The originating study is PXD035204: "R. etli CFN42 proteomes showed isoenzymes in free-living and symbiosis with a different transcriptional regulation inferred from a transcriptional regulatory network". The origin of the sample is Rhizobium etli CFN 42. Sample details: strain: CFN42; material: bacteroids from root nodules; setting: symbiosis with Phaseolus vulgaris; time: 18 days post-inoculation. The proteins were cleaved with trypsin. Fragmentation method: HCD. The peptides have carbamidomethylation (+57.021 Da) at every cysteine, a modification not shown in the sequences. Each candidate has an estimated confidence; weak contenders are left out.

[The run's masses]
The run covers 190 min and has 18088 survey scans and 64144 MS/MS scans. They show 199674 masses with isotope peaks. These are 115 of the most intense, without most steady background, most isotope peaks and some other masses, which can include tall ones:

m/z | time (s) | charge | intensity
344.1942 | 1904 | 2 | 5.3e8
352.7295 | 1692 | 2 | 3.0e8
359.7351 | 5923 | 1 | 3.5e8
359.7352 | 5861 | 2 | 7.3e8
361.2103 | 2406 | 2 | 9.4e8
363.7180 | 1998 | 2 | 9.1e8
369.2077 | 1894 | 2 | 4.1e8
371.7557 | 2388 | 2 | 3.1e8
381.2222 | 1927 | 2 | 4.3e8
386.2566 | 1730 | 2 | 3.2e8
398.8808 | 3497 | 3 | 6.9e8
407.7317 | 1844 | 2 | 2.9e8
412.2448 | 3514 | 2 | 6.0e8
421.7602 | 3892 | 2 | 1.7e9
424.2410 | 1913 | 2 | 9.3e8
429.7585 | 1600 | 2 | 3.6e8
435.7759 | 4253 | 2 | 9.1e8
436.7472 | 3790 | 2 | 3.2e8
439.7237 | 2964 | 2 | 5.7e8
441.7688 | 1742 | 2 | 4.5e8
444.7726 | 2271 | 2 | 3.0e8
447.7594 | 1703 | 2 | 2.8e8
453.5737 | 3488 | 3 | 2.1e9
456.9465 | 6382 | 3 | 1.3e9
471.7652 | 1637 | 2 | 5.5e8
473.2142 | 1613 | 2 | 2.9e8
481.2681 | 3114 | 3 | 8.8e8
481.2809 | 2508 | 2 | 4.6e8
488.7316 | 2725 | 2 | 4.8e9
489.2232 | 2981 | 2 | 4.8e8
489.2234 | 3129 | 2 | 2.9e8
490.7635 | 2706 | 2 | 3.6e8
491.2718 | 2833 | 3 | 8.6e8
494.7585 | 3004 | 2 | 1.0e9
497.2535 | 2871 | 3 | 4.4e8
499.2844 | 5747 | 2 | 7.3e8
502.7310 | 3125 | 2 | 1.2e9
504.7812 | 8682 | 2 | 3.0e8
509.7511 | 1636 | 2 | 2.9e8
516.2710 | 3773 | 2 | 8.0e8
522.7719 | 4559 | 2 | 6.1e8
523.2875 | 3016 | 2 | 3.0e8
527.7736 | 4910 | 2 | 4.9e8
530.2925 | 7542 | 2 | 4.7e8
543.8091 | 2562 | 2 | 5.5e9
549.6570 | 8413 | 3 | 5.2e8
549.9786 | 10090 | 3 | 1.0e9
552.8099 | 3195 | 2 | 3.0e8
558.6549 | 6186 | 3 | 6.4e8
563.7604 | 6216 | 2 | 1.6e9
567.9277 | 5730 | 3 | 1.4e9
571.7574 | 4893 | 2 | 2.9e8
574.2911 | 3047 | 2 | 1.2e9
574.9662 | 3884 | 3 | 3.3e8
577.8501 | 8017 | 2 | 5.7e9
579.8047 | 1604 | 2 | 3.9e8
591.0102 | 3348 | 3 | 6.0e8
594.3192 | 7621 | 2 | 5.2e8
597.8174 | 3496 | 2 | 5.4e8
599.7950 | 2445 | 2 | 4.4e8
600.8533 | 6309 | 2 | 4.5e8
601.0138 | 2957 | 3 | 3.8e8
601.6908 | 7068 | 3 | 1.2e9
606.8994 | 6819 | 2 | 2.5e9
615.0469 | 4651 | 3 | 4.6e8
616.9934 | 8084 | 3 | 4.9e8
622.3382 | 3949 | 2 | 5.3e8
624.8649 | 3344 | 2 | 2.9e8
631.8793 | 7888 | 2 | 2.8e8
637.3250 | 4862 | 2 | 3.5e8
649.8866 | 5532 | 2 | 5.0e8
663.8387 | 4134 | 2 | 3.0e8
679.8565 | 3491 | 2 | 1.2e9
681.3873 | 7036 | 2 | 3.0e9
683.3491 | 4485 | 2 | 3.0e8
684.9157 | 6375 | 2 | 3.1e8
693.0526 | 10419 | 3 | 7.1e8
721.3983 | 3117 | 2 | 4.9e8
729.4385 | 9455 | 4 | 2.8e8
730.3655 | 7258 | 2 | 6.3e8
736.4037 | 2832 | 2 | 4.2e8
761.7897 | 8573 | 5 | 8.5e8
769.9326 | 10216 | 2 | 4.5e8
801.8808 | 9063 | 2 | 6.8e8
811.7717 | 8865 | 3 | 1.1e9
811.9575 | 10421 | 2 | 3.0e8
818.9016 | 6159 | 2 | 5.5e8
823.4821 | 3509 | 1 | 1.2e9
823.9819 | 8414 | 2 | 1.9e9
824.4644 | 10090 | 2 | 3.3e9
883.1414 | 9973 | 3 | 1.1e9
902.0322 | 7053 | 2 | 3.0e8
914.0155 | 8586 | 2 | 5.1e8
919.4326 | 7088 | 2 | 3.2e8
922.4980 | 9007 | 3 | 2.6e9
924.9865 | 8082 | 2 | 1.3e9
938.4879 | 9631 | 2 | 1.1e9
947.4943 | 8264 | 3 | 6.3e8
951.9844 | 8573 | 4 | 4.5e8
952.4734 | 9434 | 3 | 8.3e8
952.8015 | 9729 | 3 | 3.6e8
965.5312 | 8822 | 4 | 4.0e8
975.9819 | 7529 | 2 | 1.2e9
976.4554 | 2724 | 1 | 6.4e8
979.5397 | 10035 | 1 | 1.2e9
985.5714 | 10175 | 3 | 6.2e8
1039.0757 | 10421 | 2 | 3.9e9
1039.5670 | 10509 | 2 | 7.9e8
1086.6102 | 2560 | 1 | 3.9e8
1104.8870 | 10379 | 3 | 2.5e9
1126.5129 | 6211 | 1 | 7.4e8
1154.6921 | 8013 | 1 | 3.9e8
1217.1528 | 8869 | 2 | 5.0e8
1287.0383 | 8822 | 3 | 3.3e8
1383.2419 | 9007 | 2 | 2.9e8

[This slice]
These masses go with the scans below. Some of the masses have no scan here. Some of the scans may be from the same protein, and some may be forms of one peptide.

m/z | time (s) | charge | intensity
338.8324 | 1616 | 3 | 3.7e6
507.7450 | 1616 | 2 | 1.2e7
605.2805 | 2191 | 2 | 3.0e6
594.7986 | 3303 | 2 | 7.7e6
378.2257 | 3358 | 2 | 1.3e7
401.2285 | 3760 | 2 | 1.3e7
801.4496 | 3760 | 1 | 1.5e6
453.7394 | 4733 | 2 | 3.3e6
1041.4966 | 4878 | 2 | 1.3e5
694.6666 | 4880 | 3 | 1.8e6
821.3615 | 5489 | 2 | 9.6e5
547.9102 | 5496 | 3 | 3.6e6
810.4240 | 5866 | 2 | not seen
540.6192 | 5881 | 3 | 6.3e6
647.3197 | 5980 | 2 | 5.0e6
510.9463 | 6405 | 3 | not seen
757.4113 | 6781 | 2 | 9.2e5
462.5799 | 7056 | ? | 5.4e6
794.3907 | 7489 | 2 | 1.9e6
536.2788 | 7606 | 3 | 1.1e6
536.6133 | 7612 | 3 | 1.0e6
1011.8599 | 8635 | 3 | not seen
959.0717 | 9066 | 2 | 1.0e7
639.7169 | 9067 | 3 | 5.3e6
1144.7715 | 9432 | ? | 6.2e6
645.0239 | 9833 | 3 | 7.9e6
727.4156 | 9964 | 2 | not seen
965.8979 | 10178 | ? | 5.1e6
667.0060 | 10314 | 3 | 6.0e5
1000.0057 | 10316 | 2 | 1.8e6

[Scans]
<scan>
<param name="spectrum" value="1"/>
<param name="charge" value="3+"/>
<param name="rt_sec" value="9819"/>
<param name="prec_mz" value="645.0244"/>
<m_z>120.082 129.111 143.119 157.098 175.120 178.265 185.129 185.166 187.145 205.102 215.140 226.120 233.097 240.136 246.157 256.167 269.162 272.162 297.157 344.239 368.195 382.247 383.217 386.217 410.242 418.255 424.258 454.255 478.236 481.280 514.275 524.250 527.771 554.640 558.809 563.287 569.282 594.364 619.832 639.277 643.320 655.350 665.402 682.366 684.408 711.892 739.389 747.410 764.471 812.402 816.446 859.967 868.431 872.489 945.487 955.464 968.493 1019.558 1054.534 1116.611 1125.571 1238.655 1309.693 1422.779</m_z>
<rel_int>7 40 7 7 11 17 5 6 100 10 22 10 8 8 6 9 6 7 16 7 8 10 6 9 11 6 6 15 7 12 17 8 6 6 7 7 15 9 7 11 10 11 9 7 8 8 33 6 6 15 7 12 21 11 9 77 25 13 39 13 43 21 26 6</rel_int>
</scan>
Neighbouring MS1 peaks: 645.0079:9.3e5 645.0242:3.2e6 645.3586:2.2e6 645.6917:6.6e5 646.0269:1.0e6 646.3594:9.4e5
Best hit: TLGPAAIALAVSEGLDAHAR
Conf.: almost certain
Annotated peaks:
| m/z | ion |
|---|---|
| 175.120 | y1 |
| 185.129 | AI internal |
| 187.145 | a2 |
| 215.140 | b2 |
| 226.120 | GPA internal |
| 240.136 | PAA internal |
| 246.157 | y2 |
| 256.167 | AAI internal |
| 272.162 | b3 |
| 297.157 | GPAA internal |
| 383.217 | y3 |
| 424.258 | PAAIA internal |
| 454.255 | y4 |
| 478.236 | y9++ |
| 527.771 | y10++ |
| 554.640 | y17+++ |
| 563.287 | y11++ |
| 569.282 | y5 |
| 619.832 | y12++ |
| 655.350 | y13++ |
| 682.366 | y6 |
| 711.892 | y14++ |
| 739.389 | y7 |
| 747.410 | y15++ |
| 859.967 | y18++ |
| 868.431 | y8 |
| 955.464 | y9 |
| 1054.534 | y10 |
| 1125.571 | y11 |
| 1238.655 | y12 |
| 1309.693 | y13 |
| 1422.779 | y14 |

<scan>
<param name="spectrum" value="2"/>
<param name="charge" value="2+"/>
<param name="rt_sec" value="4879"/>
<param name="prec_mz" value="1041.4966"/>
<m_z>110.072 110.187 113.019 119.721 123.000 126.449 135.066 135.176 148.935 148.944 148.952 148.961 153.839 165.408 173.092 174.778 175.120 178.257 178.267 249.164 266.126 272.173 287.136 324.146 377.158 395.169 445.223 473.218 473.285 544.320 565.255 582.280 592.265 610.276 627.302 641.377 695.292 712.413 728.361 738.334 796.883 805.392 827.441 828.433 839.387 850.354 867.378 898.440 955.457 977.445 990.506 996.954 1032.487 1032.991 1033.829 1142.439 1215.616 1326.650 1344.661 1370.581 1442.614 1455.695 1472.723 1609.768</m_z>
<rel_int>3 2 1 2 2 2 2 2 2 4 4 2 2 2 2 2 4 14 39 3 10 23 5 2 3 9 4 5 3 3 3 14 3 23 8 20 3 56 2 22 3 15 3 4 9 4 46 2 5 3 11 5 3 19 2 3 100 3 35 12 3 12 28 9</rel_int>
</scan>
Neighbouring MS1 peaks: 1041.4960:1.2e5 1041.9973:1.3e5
Best hit: TANWHQEPQYDAPAGGLAR
Conf.: almost certain
Annotated peaks:
| m/z | ion |
|---|---|
| 110.072 | immonium H |
| 173.092 | b2 |
| 175.120 | y1 |
| 266.126 | HQ internal |
| 287.136 | b3 |
| 324.146 | WH internal |
| 377.158 | HQE-H2O internal |
| 395.169 | HQE internal |
| 445.223 | a4 |
| 473.218 | b4 |
| 473.285 | y5 |
| 544.320 | y6 |
| 582.280 | a5 |
| 592.265 | b5-H2O |
| 610.276 | b5 |
| 641.377 | y7 |
| 712.413 | y8 |
| 738.334 | b6 |
| 796.883 | y15-NH3++ |
| 805.392 | y15++ |
| 827.441 | y9 |
| 839.387 | a7 |
| 850.354 | b7-NH3 |
| 867.378 | b7 |
| 898.440 | y16++ |
| 955.457 | y17++ |
| 990.506 | y10 |
| 1032.487 | p-H2O++ |
| 1032.991 | p-NH3++ |
| 1215.616 | y12 |
| 1326.650 | y13-H2O |
| 1344.661 | y13 |
| 1370.581 | b11 |
| 1455.695 | y14-NH3 |
| 1472.723 | y14 |
| 1609.768 | y15 |

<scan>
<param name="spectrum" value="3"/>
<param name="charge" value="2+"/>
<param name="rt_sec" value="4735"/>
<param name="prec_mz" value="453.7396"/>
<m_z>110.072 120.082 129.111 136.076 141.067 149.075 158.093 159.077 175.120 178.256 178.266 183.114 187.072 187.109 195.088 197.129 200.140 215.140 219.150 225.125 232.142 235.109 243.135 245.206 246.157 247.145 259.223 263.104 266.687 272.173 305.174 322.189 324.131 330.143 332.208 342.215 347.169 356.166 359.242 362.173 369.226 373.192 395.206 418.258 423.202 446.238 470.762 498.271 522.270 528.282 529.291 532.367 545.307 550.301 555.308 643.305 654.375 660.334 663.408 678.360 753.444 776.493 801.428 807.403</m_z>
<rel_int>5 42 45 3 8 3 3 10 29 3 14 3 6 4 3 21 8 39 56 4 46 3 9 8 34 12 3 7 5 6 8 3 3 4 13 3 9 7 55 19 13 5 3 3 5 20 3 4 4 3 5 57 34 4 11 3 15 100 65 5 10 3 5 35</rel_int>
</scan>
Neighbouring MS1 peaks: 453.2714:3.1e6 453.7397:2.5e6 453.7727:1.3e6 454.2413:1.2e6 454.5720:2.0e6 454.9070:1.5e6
Best hit: VFDVVDGR
Conf.: almost certain
Annotated peaks:
| m/z | ion |
|---|---|
| 120.082 | immonium F |
| 158.093 | y1-NH3 |
| 175.120 | y1 |
| 219.150 | a2 |
| 232.142 | y2 |
| 235.109 | FD-CO internal |
| 247.145 | b2 |
| 263.104 | FD internal |
| 330.143 | y3-NH3 |
| 347.169 | y3 |
| 362.173 | b3 |
| 446.238 | y4 |
| 528.282 | y5-NH3 |
| 545.307 | y5 |
| 643.305 | y6-NH3 |
| 660.334 | y6 |
| 807.403 | y7 |
Another precursor seems to contribute: GEVEGHVVWPPR, 3+, precursor 454.57. Ions: b2 187.072, y2 272.173, y3 369.226, y4 555.308, y5 654.375, y6 753.444

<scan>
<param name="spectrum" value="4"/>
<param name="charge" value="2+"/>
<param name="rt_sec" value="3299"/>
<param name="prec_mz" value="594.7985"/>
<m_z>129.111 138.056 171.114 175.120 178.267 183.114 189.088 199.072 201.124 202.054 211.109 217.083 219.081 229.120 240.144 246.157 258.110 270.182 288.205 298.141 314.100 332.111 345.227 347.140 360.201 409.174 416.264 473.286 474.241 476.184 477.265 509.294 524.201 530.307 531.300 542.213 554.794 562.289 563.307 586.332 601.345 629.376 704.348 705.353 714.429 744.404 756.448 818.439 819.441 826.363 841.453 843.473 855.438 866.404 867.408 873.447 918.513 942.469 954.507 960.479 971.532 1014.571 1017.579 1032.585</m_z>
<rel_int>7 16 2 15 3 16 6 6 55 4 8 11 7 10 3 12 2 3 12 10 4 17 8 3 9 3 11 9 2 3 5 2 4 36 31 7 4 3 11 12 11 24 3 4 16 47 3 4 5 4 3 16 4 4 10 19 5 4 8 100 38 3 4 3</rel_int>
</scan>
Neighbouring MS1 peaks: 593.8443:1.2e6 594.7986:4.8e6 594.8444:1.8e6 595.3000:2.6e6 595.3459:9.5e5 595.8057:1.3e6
Best hit: EVSEDVNAVAR
Conf.: almost certain
Annotated peaks:
| m/z | ion |
|---|---|
| 171.114 | AV internal |
| 175.120 | y1 |
| 189.088 | SE-CO internal |
| 199.072 | SE-H2O internal |
| 201.124 | a2 |
| 211.109 | b2-H2O |
| 217.083 | SE internal |
| 229.120 | b2 |
| 246.157 | y2 |
| 298.141 | b3-H2O |
| 314.100 | SED-H2O internal |
| 332.111 | SED internal |
| 345.227 | y3 |
| 416.264 | y4 |
| 530.307 | y5 |
| 542.213 | b5-H2O |
| 629.376 | y6 |
| 744.404 | y7 |
| 826.363 | b8-H2O |
| 855.438 | y8-H2O |
| 873.447 | y8 |
| 942.469 | y9-H2O |
| 960.479 | y9 |

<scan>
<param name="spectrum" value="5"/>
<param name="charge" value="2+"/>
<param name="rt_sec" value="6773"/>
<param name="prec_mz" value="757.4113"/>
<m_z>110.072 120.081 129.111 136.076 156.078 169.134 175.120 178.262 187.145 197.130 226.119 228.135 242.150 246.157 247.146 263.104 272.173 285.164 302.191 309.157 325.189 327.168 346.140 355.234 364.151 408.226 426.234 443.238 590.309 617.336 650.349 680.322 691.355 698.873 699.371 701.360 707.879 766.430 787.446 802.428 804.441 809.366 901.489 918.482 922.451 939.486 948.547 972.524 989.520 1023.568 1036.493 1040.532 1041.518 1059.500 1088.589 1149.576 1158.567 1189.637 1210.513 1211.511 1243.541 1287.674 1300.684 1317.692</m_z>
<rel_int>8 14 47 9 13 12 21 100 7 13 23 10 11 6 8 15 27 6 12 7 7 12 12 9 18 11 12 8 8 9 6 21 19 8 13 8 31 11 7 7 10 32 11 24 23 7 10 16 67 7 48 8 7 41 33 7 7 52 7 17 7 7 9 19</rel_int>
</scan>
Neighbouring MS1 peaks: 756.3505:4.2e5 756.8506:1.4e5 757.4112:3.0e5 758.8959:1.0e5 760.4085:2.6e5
Best hit: VPQTVANLTFGGPGR
Conf.: almost certain
Annotated peaks:
| m/z | ion |
|---|---|
| 120.081 | immonium F |
| 169.134 | a2 |
| 175.120 | y1 |
| 197.130 | b2 |
| 309.157 | PQT-H2O internal |
| 325.189 | b3 |
| 327.168 | PQT internal |
| 408.226 | b4-H2O |
| 426.234 | b4 |
| 443.238 | y5 |
| 590.309 | y6 |
| 650.349 | y13-H2O++ |
| 691.355 | y7 |
| 698.873 | y14-H2O++ |
| 699.371 | y14-NH3++ |
| 707.879 | y14++ |
| 804.441 | y8 |
| 918.482 | y9 |
| 989.520 | y10 |
| 1088.589 | y11 |
| 1189.637 | y12 |
| 1317.692 | y13 |

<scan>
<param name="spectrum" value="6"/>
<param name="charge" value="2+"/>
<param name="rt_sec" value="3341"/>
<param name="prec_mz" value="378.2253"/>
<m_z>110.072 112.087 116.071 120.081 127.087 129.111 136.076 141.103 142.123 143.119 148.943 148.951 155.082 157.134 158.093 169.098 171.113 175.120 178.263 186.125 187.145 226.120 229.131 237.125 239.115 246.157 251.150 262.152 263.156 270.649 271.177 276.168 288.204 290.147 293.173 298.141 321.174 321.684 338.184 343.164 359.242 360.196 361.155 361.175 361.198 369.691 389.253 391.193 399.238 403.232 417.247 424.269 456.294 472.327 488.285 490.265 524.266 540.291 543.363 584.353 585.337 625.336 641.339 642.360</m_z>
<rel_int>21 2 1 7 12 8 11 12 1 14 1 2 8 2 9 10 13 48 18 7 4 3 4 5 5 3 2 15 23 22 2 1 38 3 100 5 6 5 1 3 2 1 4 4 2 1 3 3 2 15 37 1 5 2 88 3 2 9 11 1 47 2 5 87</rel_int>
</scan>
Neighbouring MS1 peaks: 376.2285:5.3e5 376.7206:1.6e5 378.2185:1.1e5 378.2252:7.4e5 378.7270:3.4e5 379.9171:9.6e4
Best hit: LGPAELR
Conf.: almost certain
Annotated peaks:
| m/z | ion |
|---|---|
| 112.087 | immonium R-NH3 |
| 127.087 | GP-CO internal |
| 141.103 | PA-CO internal |
| 143.119 | a2 |
| 155.082 | GP internal |
| 158.093 | y1-NH3 |
| 169.098 | PA internal |
| 171.113 | b2 |
| 175.120 | y1 |
| 226.120 | GPA internal |
| 271.177 | y2-NH3 |
| 288.204 | y2 |
| 293.173 | y5++ |
| 298.141 | PAE internal |
| 321.684 | y6++ |
| 399.238 | y3-H2O |
| 417.247 | y3 |
| 488.285 | y4 |
| 585.337 | y5 |
| 625.336 | y6-NH3 |
| 642.360 | y6 |

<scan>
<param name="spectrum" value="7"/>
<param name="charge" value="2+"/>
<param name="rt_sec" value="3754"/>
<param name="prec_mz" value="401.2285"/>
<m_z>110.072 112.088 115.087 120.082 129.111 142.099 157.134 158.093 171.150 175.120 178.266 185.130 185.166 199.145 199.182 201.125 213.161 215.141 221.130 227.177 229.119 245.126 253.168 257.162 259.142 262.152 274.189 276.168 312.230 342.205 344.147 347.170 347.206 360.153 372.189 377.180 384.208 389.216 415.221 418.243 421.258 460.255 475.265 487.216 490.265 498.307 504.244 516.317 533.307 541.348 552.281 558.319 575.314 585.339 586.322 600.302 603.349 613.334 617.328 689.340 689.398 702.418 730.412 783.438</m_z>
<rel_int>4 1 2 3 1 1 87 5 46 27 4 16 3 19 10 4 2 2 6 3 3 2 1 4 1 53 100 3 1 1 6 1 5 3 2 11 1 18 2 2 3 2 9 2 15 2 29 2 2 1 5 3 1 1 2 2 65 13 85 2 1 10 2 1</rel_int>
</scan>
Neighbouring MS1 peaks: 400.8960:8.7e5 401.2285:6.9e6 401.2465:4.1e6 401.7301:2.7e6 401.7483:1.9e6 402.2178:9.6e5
Best hit: AIIDDVR
Conf.: almost certain
Annotated peaks:
| m/z | ion |
|---|---|
| 112.088 | immonium R-NH3 |
| 157.134 | a2 |
| 158.093 | y1-NH3 |
| 175.120 | y1 |
| 185.130 | b2 |
| 199.182 | II-CO internal |
| 201.125 | ID-CO internal |
| 227.177 | II internal |
| 229.119 | ID internal |
| 257.162 | y2-NH3 |
| 274.189 | y2 |
| 342.205 | IID internal |
| 344.147 | IDD internal |
| 372.189 | y3-NH3 |
| 389.216 | y3 |
| 487.216 | y4-NH3 |
| 504.244 | y4 |
| 600.302 | y5-NH3 |
| 617.328 | y5 |
| 730.412 | y6 |
Another precursor seems to contribute: VVLIDSR, 2+, precursor 401.25. Ions: b2 199.145, y2 262.152, b3 312.230, y3 377.180, y4 490.265, y5 603.349, y6 702.418

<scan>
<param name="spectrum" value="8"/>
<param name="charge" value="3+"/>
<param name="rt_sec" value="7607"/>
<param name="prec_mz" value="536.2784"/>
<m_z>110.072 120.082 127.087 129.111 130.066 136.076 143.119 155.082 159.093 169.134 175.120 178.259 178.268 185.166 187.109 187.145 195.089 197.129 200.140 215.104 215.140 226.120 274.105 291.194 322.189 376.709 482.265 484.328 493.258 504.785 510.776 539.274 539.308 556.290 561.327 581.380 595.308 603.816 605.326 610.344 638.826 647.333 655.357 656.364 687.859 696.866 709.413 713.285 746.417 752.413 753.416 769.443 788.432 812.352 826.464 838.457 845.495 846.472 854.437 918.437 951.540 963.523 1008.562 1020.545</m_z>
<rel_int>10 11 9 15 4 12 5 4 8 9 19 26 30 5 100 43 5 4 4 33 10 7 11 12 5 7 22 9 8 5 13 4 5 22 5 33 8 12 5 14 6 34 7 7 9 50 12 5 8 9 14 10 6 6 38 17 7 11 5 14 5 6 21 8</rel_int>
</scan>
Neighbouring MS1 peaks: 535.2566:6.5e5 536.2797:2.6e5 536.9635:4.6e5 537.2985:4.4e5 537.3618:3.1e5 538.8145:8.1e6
Best hit: DVVSWGHGGMPPVLR
Conf.: almost certain
Annotated peaks:
| m/z | ion |
|---|---|
| 110.072 | immonium H |
| 159.093 | immonium W |
| 169.134 | PV-CO internal |
| 175.120 | y1 |
| 187.109 | a2 |
| 195.089 | GH internal |
| 197.129 | PV internal |
| 215.104 | b2 |
| 291.194 | y5++ |
| 376.709 | y7-NH3++ |
| 482.265 | y9++ |
| 484.328 | y4 |
| 510.776 | y10++ |
| 581.380 | y5 |
| 595.308 | y11-NH3++ |
| 603.816 | y11++ |
| 647.333 | y12++ |
| 687.859 | y13-H2O++ |
| 696.866 | y13++ |
| 752.413 | y7-NH3 |
| 769.443 | y7 |
| 826.464 | y8 |
| 963.523 | y9 |
| 1020.545 | y10 |

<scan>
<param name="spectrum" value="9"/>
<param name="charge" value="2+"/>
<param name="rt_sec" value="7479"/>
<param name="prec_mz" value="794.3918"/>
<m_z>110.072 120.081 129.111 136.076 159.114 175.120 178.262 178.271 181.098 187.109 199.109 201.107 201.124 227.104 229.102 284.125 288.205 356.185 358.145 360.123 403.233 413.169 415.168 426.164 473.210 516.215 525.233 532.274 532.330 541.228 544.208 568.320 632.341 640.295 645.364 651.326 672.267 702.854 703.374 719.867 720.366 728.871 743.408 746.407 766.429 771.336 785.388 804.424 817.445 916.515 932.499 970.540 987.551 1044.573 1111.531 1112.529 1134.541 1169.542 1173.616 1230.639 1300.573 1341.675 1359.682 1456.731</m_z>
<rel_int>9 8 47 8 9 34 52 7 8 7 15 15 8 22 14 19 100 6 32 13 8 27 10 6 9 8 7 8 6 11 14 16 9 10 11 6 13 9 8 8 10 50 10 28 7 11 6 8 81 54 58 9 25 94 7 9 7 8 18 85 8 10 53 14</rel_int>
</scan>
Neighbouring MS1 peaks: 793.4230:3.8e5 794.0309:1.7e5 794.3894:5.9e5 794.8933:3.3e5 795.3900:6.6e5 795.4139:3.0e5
Best hit: MPEGEGAVATLEDIR
Conf.: almost certain
Annotated peaks:
| m/z | ion |
|---|---|
| 175.120 | y1 |
| 199.109 | PE-CO internal |
| 201.107 | a2 |
| 227.104 | PE internal |
| 229.102 | b2 |
| 284.125 | PEG internal |
| 288.205 | y2 |
| 358.145 | b3 |
| 403.233 | y3 |
| 413.169 | PEGE internal |
| 415.168 | b4 |
| 516.215 | a5 |
| 532.274 | y4 |
| 541.228 | PEGEGA internal |
| 544.208 | b5 |
| 645.364 | y5 |
| 672.267 | b7 |
| 719.867 | y14-H2O++ |
| 720.366 | y14-H2O++ isotope |
| 728.871 | y14++ |
| 746.407 | y6 |
| 771.336 | b8 |
| 785.388 | p-H2O++ |
| 817.445 | y7 |
| 916.515 | y8 |
| 987.551 | y9 |
| 1044.573 | y10 |
| 1173.616 | y11 |
| 1230.639 | y12 |
| 1300.573 | b13 |
| 1341.675 | y13-H2O |
| 1359.682 | y13 |
| 1456.731 | y14 |

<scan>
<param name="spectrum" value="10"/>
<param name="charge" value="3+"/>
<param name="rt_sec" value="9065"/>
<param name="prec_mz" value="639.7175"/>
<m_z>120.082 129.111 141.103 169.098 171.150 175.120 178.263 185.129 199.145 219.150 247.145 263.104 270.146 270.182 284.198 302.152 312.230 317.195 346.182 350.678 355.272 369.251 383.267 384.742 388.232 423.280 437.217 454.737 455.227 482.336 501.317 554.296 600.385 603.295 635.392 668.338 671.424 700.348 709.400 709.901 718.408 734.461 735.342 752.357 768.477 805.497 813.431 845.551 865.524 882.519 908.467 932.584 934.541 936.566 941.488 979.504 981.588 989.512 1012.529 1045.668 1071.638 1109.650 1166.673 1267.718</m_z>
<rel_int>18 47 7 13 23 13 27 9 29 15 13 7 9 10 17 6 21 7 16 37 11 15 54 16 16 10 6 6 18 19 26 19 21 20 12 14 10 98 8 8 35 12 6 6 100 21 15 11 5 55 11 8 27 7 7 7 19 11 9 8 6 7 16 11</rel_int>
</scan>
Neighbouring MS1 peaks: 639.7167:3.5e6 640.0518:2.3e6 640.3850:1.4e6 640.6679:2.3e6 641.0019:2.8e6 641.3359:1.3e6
Best hit: VVIAVPATGGAVNPAVLAAAR
Conf.: almost certain
Annotated peaks:
| m/z | ion |
|---|---|
| 141.103 | PA-CO internal |
| 169.098 | PA internal |
| 171.150 | a2 |
| 175.120 | y1 |
| 185.129 | IA internal |
| 199.145 | b2 |
| 270.146 | PAT internal |
| 284.198 | VIA internal |
| 312.230 | b3 |
| 317.195 | y3 |
| 355.272 | a4 |
| 383.267 | b4 |
| 384.742 | y8++ |
| 388.232 | y4 |
| 455.227 | PATGGA internal |
| 482.336 | b5 |
| 501.317 | y5 |
| 600.385 | y6 |
| 671.424 | y7 |
| 709.400 | y16-H2O++ |
| 709.901 | y16-NH3++ |
| 718.408 | y16++ |
| 768.477 | y8 |
| 865.524 | b10 |
| 882.519 | y9 |
| 981.588 | y10 |
| 1109.650 | y12 |
| 1166.673 | y13 |
| 1267.718 | y14 |

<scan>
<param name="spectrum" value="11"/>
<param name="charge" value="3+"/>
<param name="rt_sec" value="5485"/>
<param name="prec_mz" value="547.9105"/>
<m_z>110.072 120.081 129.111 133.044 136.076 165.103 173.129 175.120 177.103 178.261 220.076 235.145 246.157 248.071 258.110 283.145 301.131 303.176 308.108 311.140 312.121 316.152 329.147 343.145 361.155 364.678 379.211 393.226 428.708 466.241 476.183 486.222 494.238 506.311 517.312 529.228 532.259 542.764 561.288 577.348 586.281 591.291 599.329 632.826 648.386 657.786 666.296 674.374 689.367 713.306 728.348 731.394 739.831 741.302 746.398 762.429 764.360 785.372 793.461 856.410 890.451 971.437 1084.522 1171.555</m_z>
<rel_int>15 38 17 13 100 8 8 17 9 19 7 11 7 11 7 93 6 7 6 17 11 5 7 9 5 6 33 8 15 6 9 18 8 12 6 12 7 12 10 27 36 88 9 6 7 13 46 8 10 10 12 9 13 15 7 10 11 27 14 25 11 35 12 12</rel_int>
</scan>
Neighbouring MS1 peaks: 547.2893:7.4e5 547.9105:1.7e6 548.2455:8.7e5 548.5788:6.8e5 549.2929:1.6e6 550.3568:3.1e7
Best hit: YFCSLDAGHPDGFR
Conf.: almost certain
Annotated peaks:
| m/z | ion |
|---|---|
| 110.072 | immonium H |
| 120.081 | immonium F |
| 133.044 | immonium C(cam) |
| 136.076 | immonium Y |
| 175.120 | y1 |
| 220.076 | CS-CO internal |
| 248.071 | CS internal |
| 283.145 | a2 |
| 308.108 | FC internal |
| 311.140 | b2 |
| 316.152 | SLD internal |
| 343.145 | CSL-H2O internal |
| 361.155 | CSL internal |
| 364.678 | y6++ |
| 379.211 | y3 |
| 428.708 | y8++ |
| 476.183 | CSLD internal |
| 486.222 | y9++ |
| 494.238 | y4 |
| 542.764 | y10++ |
| 586.281 | y11++ |
| 591.291 | y5 |
| 657.786 | y12-NH3++ |
| 666.296 | y12++ |
| 728.348 | y6 |
| 739.831 | y13++ |
| 785.372 | y7 |
| 856.410 | y8 |
| 971.437 | y9 |
| 1084.522 | y10 |
| 1171.555 | y11 |

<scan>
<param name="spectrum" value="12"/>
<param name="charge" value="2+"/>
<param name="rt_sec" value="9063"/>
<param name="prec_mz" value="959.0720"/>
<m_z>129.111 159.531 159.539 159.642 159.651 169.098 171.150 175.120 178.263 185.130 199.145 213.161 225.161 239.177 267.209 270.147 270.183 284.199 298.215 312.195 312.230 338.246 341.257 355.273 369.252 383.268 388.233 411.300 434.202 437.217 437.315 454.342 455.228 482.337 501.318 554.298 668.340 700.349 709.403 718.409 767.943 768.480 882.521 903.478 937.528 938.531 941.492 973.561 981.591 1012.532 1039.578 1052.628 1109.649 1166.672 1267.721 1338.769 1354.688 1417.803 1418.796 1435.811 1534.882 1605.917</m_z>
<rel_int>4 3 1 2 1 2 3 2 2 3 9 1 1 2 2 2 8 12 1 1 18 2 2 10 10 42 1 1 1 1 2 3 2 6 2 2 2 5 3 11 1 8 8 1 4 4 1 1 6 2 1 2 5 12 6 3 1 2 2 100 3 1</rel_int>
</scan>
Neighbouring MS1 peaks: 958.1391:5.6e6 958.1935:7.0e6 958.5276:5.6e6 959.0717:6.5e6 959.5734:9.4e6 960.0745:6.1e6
The same neutral mass as scan 10, at another charge and at about the same time. Recurring here: that scan's y5, y8, y9, y10, y12, y13, y14 and y16++.
Best hit: VVIAVPATGGAVNPAVLAAAR
Conf.: almost certain
Annotated peaks:
| m/z | ion |
|---|---|
| 169.098 | PA internal |
| 171.150 | a2 |
| 175.120 | y1 |
| 185.130 | IA internal |
| 199.145 | b2 |
| 213.161 | VI internal |
| 270.147 | PAT internal |
| 284.199 | VIA internal |
| 312.230 | b3 |
| 355.273 | a4 |
| 383.268 | b4 |
| 388.233 | y4 |
| 454.342 | a5 |
| 455.228 | PATGGA internal |
| 482.337 | b5 |
| 501.318 | y5 |
| 709.403 | y16-H2O++ |
| 718.409 | y16++ |
| 767.943 | y17++ |
| 768.480 | y8 |
| 882.521 | y9 |
| 981.591 | y10 |
| 1052.628 | y11 |
| 1109.649 | y12 |
| 1166.672 | y13 |
| 1267.721 | y14 |
| 1338.769 | y15 |
| 1417.803 | y16-H2O |
| 1418.796 | y16-NH3 |
| 1435.811 | y16 |
| 1534.882 | y17 |
| 1605.917 | y18 |

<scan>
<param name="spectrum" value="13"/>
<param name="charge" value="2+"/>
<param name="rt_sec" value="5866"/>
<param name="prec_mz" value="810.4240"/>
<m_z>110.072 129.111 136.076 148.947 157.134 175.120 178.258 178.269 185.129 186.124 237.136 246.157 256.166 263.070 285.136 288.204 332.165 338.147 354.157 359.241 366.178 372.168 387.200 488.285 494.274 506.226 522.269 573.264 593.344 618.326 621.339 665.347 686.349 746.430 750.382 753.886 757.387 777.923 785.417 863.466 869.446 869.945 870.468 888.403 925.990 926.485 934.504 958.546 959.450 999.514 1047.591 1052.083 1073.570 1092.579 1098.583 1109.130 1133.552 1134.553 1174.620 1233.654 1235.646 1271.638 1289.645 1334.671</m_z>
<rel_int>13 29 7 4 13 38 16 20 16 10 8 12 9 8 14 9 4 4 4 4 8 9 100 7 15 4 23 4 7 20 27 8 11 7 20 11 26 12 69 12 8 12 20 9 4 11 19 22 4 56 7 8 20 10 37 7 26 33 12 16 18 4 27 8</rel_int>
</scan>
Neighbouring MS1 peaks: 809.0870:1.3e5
Best hit: IAAEHVELALADPDR
Conf.: almost certain
Annotated peaks:
| m/z | ion |
|---|---|
| 110.072 | immonium H |
| 157.134 | a2 |
| 175.120 | y1 |
| 185.129 | b2 |
| 237.136 | HV internal |
| 256.166 | b3 |
| 338.147 | AEH internal |
| 366.178 | EHV internal |
| 387.200 | y3 |
| 494.274 | a5 |
| 522.269 | b5 |
| 573.264 | y5 |
| 593.344 | a6 |
| 618.326 | y11++ |
| 621.339 | b6 |
| 686.349 | y6 |
| 750.382 | b7 |
| 753.886 | y14++ |
| 757.387 | y7 |
| 863.466 | b8 |
| 870.468 | y8 |
| 934.504 | b9 |
| 999.514 | y9 |
| 1047.591 | b10 |
| 1098.583 | y10 |
| 1233.654 | b12 |
| 1235.646 | y11 |

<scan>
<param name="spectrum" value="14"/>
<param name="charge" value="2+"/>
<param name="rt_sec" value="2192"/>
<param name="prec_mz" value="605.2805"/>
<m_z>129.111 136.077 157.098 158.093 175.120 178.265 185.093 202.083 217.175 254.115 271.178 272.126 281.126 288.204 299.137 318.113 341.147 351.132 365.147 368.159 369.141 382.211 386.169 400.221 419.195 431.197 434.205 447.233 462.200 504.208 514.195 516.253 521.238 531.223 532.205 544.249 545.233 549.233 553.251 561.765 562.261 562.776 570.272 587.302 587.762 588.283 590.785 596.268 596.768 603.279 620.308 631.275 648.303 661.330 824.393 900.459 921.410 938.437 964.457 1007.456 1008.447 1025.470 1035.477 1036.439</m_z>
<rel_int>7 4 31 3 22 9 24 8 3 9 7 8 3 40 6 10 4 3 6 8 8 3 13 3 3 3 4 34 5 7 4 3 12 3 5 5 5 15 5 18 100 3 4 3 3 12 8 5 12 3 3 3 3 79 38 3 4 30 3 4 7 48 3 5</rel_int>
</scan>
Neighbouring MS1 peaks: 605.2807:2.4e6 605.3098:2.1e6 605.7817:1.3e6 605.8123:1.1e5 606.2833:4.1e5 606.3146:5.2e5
Best hit: SPSNYVN(deam)GNTR
Conf.: almost certain
Annotated peaks:
| m/z | ion |
|---|---|
| 136.077 | immonium Y |
| 157.098 | a2 |
| 158.093 | y1-NH3 |
| 175.120 | y1 |
| 185.093 | b2 |
| 202.083 | SN internal |
| 254.115 | b3-H2O |
| 272.126 | b3 |
| 281.126 | PSN-H2O internal |
| 299.137 | PSN internal |
| 365.147 | SNY internal |
| 368.159 | b4-H2O |
| 369.141 | b4-NH3 |
| 386.169 | b4 |
| 447.233 | y4 |
| 462.200 | PSNY internal |
| 521.238 | a5 |
| 531.223 | b5-H2O |
| 532.205 | b5-NH3 |
| 544.249 | y5-H2O |
| 545.233 | y5-NH3 |
| 549.233 | b5 |
| 553.251 | y10-NH3++ |
| 561.765 | y10++ |
| 562.261 | y5 |
| 596.768 | p-NH3++ |
| 620.308 | a6 |
| 631.275 | b6-NH3 |
| 648.303 | b6 |
| 661.330 | y6 |
| 824.393 | y7 |
| 921.410 | y8-NH3 |
| 938.437 | y8 |
| 1007.456 | y9-H2O |
| 1008.447 | y9-NH3 |
| 1025.470 | y9 |

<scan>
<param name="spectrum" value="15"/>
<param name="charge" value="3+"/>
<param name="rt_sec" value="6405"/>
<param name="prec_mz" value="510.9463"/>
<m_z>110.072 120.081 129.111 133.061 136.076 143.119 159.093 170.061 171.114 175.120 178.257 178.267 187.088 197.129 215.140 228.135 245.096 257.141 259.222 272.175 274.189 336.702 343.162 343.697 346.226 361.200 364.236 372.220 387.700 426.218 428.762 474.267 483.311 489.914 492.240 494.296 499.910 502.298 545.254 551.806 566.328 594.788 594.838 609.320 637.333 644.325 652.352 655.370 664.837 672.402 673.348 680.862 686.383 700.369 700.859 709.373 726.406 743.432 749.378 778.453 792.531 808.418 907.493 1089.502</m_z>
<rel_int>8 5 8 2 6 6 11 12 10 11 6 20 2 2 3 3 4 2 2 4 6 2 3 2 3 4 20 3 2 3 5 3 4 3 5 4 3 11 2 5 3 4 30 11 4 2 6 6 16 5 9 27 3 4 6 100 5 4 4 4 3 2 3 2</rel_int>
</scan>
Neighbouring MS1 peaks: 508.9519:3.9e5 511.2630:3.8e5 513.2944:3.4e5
Best hit: LGGDGQFIAPFRPR
Conf.: almost certain
Annotated peaks:
| m/z | ion |
|---|---|
| 120.081 | immonium F |
| 143.119 | a2 |
| 171.114 | b2 |
| 175.120 | y1 |
| 228.135 | b3 |
| 272.175 | y2 |
| 336.702 | y5++ |
| 343.162 | b4 |
| 372.220 | y6++ |
| 428.762 | y7++ |
| 502.298 | y8++ |
| 566.328 | y9++ |
| 594.838 | y10++ |
| 652.352 | y11++ |
| 655.370 | y5-NH3 |
| 672.402 | y5 |
| 680.862 | y12++ |
| 700.369 | y13-H2O++ |
| 700.859 | y13-NH3++ |
| 709.373 | y13++ |
| 726.406 | y6-NH3 |
| 743.432 | y6 |

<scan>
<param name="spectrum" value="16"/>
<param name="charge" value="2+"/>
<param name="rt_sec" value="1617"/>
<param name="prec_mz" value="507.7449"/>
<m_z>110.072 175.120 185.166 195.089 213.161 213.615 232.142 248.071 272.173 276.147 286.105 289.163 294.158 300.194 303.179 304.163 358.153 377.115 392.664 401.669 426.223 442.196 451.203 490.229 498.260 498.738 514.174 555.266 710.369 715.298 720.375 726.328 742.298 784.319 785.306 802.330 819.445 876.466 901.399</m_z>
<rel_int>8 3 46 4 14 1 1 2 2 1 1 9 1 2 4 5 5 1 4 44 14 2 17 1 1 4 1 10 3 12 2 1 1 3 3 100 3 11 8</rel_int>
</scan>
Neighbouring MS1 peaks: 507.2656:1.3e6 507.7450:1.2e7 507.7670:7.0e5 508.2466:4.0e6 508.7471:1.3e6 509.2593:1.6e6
Best hit: LVSCEHGGR
Conf.: almost certain
Annotated peaks:
| m/z | ion |
|---|---|
| 110.072 | immonium H |
| 175.120 | y1 |
| 185.166 | a2 |
| 195.089 | HG internal |
| 213.161 | b2 |
| 213.615 | y4++ |
| 232.142 | y2 |
| 248.071 | SC internal |
| 289.163 | y3 |
| 300.194 | b3 |
| 358.153 | y6++ |
| 377.115 | SCE internal |
| 392.664 | y7-H2O++ |
| 401.669 | y7++ |
| 426.223 | y4 |
| 442.196 | y8-H2O++ |
| 451.203 | y8++ |
| 498.738 | p-H2O++ |
| 514.174 | SCEH internal |
| 555.266 | y5 |
| 715.298 | y6 |
| 726.328 | b6 |
| 784.319 | y7-H2O |
| 785.306 | y7-NH3 |
| 802.330 | y7 |
| 901.399 | y8 |

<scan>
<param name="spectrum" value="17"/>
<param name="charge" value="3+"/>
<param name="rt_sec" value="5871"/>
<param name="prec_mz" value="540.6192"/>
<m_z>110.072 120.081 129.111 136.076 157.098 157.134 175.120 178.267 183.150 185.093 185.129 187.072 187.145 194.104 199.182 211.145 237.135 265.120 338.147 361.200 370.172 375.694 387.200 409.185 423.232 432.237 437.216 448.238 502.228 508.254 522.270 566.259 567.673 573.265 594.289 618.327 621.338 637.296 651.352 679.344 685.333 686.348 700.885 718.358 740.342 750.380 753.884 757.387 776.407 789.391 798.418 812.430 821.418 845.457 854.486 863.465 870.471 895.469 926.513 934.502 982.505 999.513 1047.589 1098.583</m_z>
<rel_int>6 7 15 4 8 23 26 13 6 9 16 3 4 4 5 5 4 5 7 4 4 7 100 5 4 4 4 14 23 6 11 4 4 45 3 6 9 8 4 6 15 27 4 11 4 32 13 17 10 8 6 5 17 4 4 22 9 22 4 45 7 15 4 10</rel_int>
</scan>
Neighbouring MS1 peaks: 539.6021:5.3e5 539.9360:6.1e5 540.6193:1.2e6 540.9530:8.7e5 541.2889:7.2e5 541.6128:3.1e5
Same neutral mass as scan 13, in a different charge state and at about the same time. Recurring here: that scan's y5, y6, y7, y8, y9, y10, y11++ and y14++.
Best hit: IAAEHVELALADPDR
Conf.: almost certain
Annotated peaks:
| m/z | ion |
|---|---|
| 110.072 | immonium H |
| 157.134 | a2 |
| 175.120 | y1 |
| 185.129 | b2 |
| 187.072 | AD internal |
| 194.104 | y3++ |
| 237.135 | HV internal |
| 338.147 | AEH internal |
| 370.172 | y3-NH3 |
| 375.694 | b7++ |
| 387.200 | y3 |
| 409.185 | AAEH internal |
| 423.232 | b8-H2O++ |
| 432.237 | b8++ |
| 437.216 | AEHV internal |
| 502.228 | y4 |
| 522.270 | b5 |
| 573.265 | y5 |
| 618.327 | y11++ |
| 621.338 | b6 |
| 686.348 | y6 |
| 718.358 | y13++ |
| 750.380 | b7 |
| 753.884 | y14++ |
| 757.387 | y7 |
| 845.457 | b8-H2O |
| 863.465 | b8 |
| 870.471 | y8 |
| 934.502 | b9 |
| 999.513 | y9 |
| 1047.589 | b10 |
| 1098.583 | y10 |

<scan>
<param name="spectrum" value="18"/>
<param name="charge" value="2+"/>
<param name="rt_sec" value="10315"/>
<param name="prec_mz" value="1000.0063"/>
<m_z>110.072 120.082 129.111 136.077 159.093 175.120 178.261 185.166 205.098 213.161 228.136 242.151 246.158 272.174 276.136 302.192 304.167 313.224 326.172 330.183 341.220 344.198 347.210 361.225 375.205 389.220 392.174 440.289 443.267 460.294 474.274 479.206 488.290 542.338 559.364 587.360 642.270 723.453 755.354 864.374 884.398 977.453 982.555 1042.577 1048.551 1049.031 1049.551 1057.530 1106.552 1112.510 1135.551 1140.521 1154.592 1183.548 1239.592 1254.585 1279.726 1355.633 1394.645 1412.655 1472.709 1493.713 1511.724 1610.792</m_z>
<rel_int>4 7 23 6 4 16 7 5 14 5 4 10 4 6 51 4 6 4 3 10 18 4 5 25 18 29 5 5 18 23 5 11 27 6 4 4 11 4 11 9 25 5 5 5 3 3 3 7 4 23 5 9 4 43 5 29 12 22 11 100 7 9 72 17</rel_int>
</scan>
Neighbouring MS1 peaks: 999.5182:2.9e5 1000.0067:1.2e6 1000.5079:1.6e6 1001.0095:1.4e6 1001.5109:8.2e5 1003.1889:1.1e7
Best hit: FGALVVGTAALDELYSGCR
Conf.: almost certain
Annotated peaks:
| m/z | ion |
|---|---|
| 120.082 | immonium F |
| 136.077 | immonium Y |
| 175.120 | y1 |
| 185.166 | LV-CO internal |
| 205.098 | b2 |
| 213.161 | LV internal |
| 242.151 | GAL internal |
| 276.136 | b3 |
| 341.220 | GALV internal |
| 361.225 | a4 |
| 389.220 | b4 |
| 392.174 | y3 |
| 460.294 | a5 |
| 479.206 | y4 |
| 488.290 | b5 |
| 559.364 | a6 |
| 587.360 | b6 |
| 642.270 | y5 |
| 755.354 | y6 |
| 884.398 | y7 |
| 1112.510 | y9 |
| 1183.548 | y10 |
| 1254.585 | y11 |
| 1355.633 | y12 |
| 1394.645 | y13-H2O |
| 1412.655 | y13 |
| 1493.713 | y14-H2O |
| 1511.724 | y14 |
| 1610.792 | y15 |

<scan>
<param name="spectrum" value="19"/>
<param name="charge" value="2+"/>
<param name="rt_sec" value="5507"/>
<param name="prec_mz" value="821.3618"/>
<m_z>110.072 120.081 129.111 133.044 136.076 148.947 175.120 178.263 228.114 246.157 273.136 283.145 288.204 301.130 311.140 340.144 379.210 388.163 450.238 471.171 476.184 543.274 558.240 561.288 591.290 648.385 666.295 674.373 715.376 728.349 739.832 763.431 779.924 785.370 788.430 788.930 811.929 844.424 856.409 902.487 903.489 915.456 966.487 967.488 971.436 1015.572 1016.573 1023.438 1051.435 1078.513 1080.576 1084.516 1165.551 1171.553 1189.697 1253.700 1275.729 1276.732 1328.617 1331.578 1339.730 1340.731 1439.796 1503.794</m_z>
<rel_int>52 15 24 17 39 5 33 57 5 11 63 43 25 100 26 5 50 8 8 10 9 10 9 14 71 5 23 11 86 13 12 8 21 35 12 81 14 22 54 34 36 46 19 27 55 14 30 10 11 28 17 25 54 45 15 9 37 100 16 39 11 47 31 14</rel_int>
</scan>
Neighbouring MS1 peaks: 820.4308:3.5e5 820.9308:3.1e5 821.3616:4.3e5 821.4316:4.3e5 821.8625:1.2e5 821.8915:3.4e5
Same neutral mass as scan 11, in a different charge state and at about the same time. The peaks in common include that scan's y6, y7, y8, y9, y10, y11, y12++ and y13++.
Best hit: YFCSLDAGHPDGFR
Conf.: almost certain
Annotated peaks:
| m/z | ion |
|---|---|
| 110.072 | immonium H |
| 120.081 | immonium F |
| 133.044 | immonium C(cam) |
| 136.076 | immonium Y |
| 175.120 | y1 |
| 283.145 | a2 |
| 311.140 | b2 |
| 379.210 | y3 |
| 471.171 | b3 |
| 476.184 | CSLD internal |
| 591.290 | y5 |
| 666.295 | y12++ |
| 728.349 | y6 |
| 739.832 | y13++ |
| 785.370 | y7 |
| 856.409 | y8 |
| 971.436 | y9 |
| 1023.438 | a9 |
| 1051.435 | b9 |
| 1084.516 | y10 |
| 1171.553 | y11 |
| 1331.578 | y12 |

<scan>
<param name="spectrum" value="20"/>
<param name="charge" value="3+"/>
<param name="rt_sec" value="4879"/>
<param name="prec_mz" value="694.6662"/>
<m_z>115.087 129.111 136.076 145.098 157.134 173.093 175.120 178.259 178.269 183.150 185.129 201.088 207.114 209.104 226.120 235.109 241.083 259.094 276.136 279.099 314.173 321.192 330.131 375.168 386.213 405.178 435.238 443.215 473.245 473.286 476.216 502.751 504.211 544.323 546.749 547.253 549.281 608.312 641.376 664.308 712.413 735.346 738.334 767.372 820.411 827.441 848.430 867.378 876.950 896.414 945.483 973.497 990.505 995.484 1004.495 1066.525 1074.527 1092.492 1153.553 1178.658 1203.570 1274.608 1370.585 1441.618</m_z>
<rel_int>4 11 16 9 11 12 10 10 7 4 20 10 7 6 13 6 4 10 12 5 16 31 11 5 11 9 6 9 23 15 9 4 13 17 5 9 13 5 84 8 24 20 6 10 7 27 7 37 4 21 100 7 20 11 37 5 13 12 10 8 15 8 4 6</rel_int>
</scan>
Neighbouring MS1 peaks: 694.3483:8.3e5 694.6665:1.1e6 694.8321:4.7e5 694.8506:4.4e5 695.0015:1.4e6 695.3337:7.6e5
Same neutral mass as scan 2, in a different charge state and at about the same time. Shared peaks include that scan's b11, y1, y5, y6, y7, y8, y9 and y10.
Best hit: TANWHQEPQYDAPAGGLAR
Conf.: almost certain
Annotated peaks:
| m/z | ion |
|---|---|
| 136.076 | immonium Y |
| 145.098 | a2 |
| 173.093 | b2 |
| 175.120 | y1 |
| 226.120 | PAG internal |
| 321.192 | y7++ |
| 473.286 | y5 |
| 504.211 | PQYD internal |
| 544.323 | y6 |
| 546.749 | b9++ |
| 608.312 | y12++ |
| 641.376 | y7 |
| 712.413 | y8 |
| 738.334 | b6 |
| 827.441 | y9 |
| 867.378 | b7 |
| 990.505 | y10 |
| 1092.492 | b9 |
| 1370.585 | b11 |
| 1441.618 | b12 |
Another precursor seems to contribute: YASAVESAYEAAR, 2+, precursor 694.33. Ions: b2 235.109, y7 767.372, y8 896.414, y9 995.484, y10 1066.525, y11 1153.553

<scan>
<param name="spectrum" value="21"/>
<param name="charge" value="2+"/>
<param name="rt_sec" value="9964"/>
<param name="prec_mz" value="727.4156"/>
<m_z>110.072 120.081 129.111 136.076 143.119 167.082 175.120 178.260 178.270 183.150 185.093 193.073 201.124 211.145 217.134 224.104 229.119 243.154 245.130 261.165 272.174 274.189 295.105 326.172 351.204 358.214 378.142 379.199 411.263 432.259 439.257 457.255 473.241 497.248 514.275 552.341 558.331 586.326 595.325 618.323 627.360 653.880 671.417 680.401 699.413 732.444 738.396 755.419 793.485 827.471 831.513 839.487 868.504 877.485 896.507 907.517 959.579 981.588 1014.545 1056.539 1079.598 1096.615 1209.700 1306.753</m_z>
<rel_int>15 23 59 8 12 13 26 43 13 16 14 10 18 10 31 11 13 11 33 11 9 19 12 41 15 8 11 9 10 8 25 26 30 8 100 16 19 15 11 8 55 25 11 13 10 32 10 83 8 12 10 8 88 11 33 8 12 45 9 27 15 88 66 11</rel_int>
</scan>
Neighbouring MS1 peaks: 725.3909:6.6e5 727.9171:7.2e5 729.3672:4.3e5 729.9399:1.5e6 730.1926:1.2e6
Best hit: FPLDLLQIGPGQR
Conf.: almost certain
Annotated peaks:
| m/z | ion |
|---|---|
| 120.081 | immonium F |
| 175.120 | y1 |
| 183.150 | PL-CO internal |
| 201.124 | LD-CO internal |
| 211.145 | PL internal |
| 217.134 | a2 |
| 229.119 | LD internal |
| 245.130 | b2 |
| 326.172 | PLD internal |
| 358.214 | b3 |
| 439.257 | PLDL internal |
| 457.255 | y4 |
| 473.241 | b4 |
| 497.248 | y5-NH3 |
| 514.275 | y5 |
| 552.341 | PLDLL internal |
| 558.331 | a5 |
| 586.326 | b5 |
| 627.360 | y6 |
| 653.880 | y12++ |
| 671.417 | a6 |
| 680.401 | PLDLLQ internal |
| 699.413 | b6 |
| 738.396 | y7-NH3 |
| 755.419 | y7 |
| 827.471 | b7 |
| 868.504 | y8 |
| 981.588 | y9 |
| 1079.598 | y10-NH3 |
| 1096.615 | y10 |
| 1209.700 | y11 |
| 1306.753 | y12 |

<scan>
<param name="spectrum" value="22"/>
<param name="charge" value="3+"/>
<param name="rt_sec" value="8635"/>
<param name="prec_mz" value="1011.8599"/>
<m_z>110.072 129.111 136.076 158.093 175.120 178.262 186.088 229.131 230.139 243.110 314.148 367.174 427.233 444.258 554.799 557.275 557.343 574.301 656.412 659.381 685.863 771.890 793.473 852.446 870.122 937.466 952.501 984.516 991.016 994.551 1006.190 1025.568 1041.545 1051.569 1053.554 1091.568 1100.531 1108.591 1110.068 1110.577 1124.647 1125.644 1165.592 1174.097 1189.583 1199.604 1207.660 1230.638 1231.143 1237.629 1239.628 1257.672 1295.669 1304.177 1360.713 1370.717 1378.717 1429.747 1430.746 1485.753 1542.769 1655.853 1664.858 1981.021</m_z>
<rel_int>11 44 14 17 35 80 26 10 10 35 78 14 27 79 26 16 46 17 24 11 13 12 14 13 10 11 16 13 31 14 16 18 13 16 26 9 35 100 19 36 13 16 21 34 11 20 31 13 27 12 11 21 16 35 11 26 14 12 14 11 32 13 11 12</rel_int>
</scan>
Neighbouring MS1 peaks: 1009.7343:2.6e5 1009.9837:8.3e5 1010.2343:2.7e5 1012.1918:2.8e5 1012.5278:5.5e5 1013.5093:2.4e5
Best hit: NAGAIFIGAHTPEVIGDYVGGSNHVLPTAR
Conf.: almost certain
Annotated peaks:
| m/z | ion |
|---|---|
| 110.072 | immonium H |
| 136.076 | immonium Y |
| 158.093 | a2 |
| 175.120 | y1 |
| 186.088 | b2 |
| 229.131 | y2-NH3 |
| 243.110 | b3 |
| 314.148 | b4 |
| 367.174 | GAHT internal |
| 427.233 | b5 |
| 444.258 | y4 |
| 554.799 | y11++ |
| 557.275 | b6-NH3 |
| 557.343 | y5 |
| 574.301 | b6 |
| 656.412 | y6 |
| 685.863 | y13++ |
| 771.890 | y15++ |
| 793.473 | y7 |
| 952.501 | b10 |
| 991.016 | y19++ |
| 994.551 | y9 |
| 1006.190 | p-NH3+++ |
| 1041.545 | y20++ |
| 1051.569 | y10 |
| 1053.554 | b11 |
| 1091.568 | y11-NH3 |
| 1108.591 | y11 |
| 1110.068 | y21++ |
| 1110.577 | y21++ isotope |
| 1165.592 | y23-NH3++ |
| 1174.097 | y23++ |
| 1189.583 | b24++ |
| 1207.660 | y12 |
| 1230.638 | y24++ |
| 1231.143 | y24++ isotope |
| 1295.669 | b26++ |
| 1304.177 | y25++ |
| 1360.713 | y26++ |
| 1370.717 | y13 |
| 1378.717 | b14 |
| 1485.753 | y14 |
| 1542.769 | y15 |
| 1655.853 | y16 |
| 1981.021 | y19 |

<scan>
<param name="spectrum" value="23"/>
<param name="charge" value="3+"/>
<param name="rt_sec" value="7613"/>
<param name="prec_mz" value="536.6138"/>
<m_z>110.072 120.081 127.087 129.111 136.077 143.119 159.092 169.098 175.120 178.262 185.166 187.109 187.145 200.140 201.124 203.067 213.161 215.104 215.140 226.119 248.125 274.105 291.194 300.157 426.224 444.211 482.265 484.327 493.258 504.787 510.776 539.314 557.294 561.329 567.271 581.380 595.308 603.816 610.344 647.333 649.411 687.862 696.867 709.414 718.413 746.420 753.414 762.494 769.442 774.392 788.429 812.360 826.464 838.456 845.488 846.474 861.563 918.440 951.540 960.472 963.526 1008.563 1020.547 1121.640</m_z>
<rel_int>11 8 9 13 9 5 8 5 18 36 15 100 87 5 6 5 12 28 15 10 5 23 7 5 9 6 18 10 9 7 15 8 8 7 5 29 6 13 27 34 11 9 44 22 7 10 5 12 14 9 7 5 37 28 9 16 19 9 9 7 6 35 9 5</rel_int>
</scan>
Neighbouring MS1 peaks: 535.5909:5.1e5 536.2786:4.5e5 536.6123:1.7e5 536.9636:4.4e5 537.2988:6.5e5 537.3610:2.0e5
Best hit: DVVSWGHGGMPPVLR via the M+1 peak
Conf.: almost certain
Annotated peaks:
| m/z | ion |
|---|---|
| 110.072 | immonium H |
| 159.092 | immonium W |
| 175.120 | y1 |
| 185.166 | VL-CO internal |
| 187.109 | a2 |
| 213.161 | VL internal |
| 215.104 | b2 |
| 291.194 | y5++ |
| 482.265 | y9++ |
| 484.327 | y4 |
| 510.776 | y10++ |
| 581.380 | y5 |
| 595.308 | y11-NH3++ |
| 603.816 | y11++ |
| 647.333 | y12++ |
| 687.862 | y13-H2O++ |
| 696.867 | y13++ |
| 769.442 | y7 |
| 826.464 | y8 |
| 963.526 | y9 |
| 1020.547 | y10 |

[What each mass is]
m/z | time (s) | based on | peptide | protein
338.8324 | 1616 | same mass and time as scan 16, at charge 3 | LVSCEHGGR | Gluconolactonase protein (Q2K3X7)
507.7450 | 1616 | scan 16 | LVSCEHGGR | Gluconolactonase protein (Q2K3X7)
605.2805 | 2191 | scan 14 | SPSNYVN(deam)GNTR | Gluconolactonase protein (Q2K3X7)
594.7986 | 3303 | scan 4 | EVSEDVNAVAR | hisD
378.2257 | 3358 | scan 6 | LGPAELR | hisD
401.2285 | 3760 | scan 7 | AIIDDVR | hisD
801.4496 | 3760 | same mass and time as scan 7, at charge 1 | AIIDDVR | hisD
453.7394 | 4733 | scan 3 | VFDVVDGR | Gluconolactonase protein (Q2K3X7)
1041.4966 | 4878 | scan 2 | TANWHQEPQYDAPAGGLAR | Probable metallo-oxidoreductase protein (Q2KA37)
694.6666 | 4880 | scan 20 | TANWHQEPQYDAPAGGLAR | Probable metallo-oxidoreductase protein (Q2KA37)
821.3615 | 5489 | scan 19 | YFCSLDAGHPDGFR | Gluconolactonase protein (Q2K3X7)
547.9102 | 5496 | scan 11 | YFCSLDAGHPDGFR | Gluconolactonase protein (Q2K3X7)
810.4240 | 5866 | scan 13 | IAAEHVELALADPDR | hisD
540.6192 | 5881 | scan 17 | IAAEHVELALADPDR | hisD
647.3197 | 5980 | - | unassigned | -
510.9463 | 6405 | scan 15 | LGGDGQFIAPFRPR | Probable metallo-oxidoreductase protein (Q2KA37)
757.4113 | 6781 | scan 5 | VPQTVANLTFGGPGR | a variant or close relative of Gluconolactonase protein (Q2K3X7)
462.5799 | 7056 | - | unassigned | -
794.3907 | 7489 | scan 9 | MPEGEGAVATLEDIR | Probable metallo-oxidoreductase protein (Q2KA37)
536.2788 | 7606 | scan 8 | DVVSWGHGGMPPVLR | Probable metallo-oxidoreductase protein (Q2KA37)
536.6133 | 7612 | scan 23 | DVVSWGHGGMPPVLR via the M+1 peak | Probable metallo-oxidoreductase protein (Q2KA37)
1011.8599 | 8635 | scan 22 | NAGAIFIGAHTPEVIGDYVGGSNHVLPTAR | hisD
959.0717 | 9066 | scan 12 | VVIAVPATGGAVNPAVLAAAR | hisD
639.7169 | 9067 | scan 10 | VVIAVPATGGAVNPAVLAAAR | hisD
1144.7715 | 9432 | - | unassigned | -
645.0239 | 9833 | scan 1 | TLGPAAIALAVSEGLDAHAR | hisD
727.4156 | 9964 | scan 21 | FPLDLLQIGPGQR | Probable metallo-oxidoreductase protein (Q2KA37)
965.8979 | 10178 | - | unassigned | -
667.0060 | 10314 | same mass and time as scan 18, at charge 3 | FGALVVGTAALDELYSGCR | Gluconolactonase protein (Q2K3X7)
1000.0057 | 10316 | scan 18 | FGALVVGTAALDELYSGCR | Gluconolactonase protein (Q2K3X7)

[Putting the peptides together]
- Scans 1, 4, 6, 7, 10, 12, 13, 17 and 22: 7 peptides of Histidinol dehydrogenase (hisD, Q2KCN8). These scans cover residues 25-42, 157-177, 324-338, 345-374 and 396-422 of its 431 residues.
- Scans 2, 8, 9, 15, 20, 21 and 23: 5 peptides of Probable metallo-oxidoreductase protein (RHE_CH01496, Q2KA37). These scans cover residues 58-72, 176-189, 202-220, 255-267 and 274-288 of its 463 residues.
- Scans 3, 5, 11, 14, 16, 18 and 19: 6 peptides of Gluconolactonase protein (RHE_CH03704, Q2K3X7) or of its close relatives.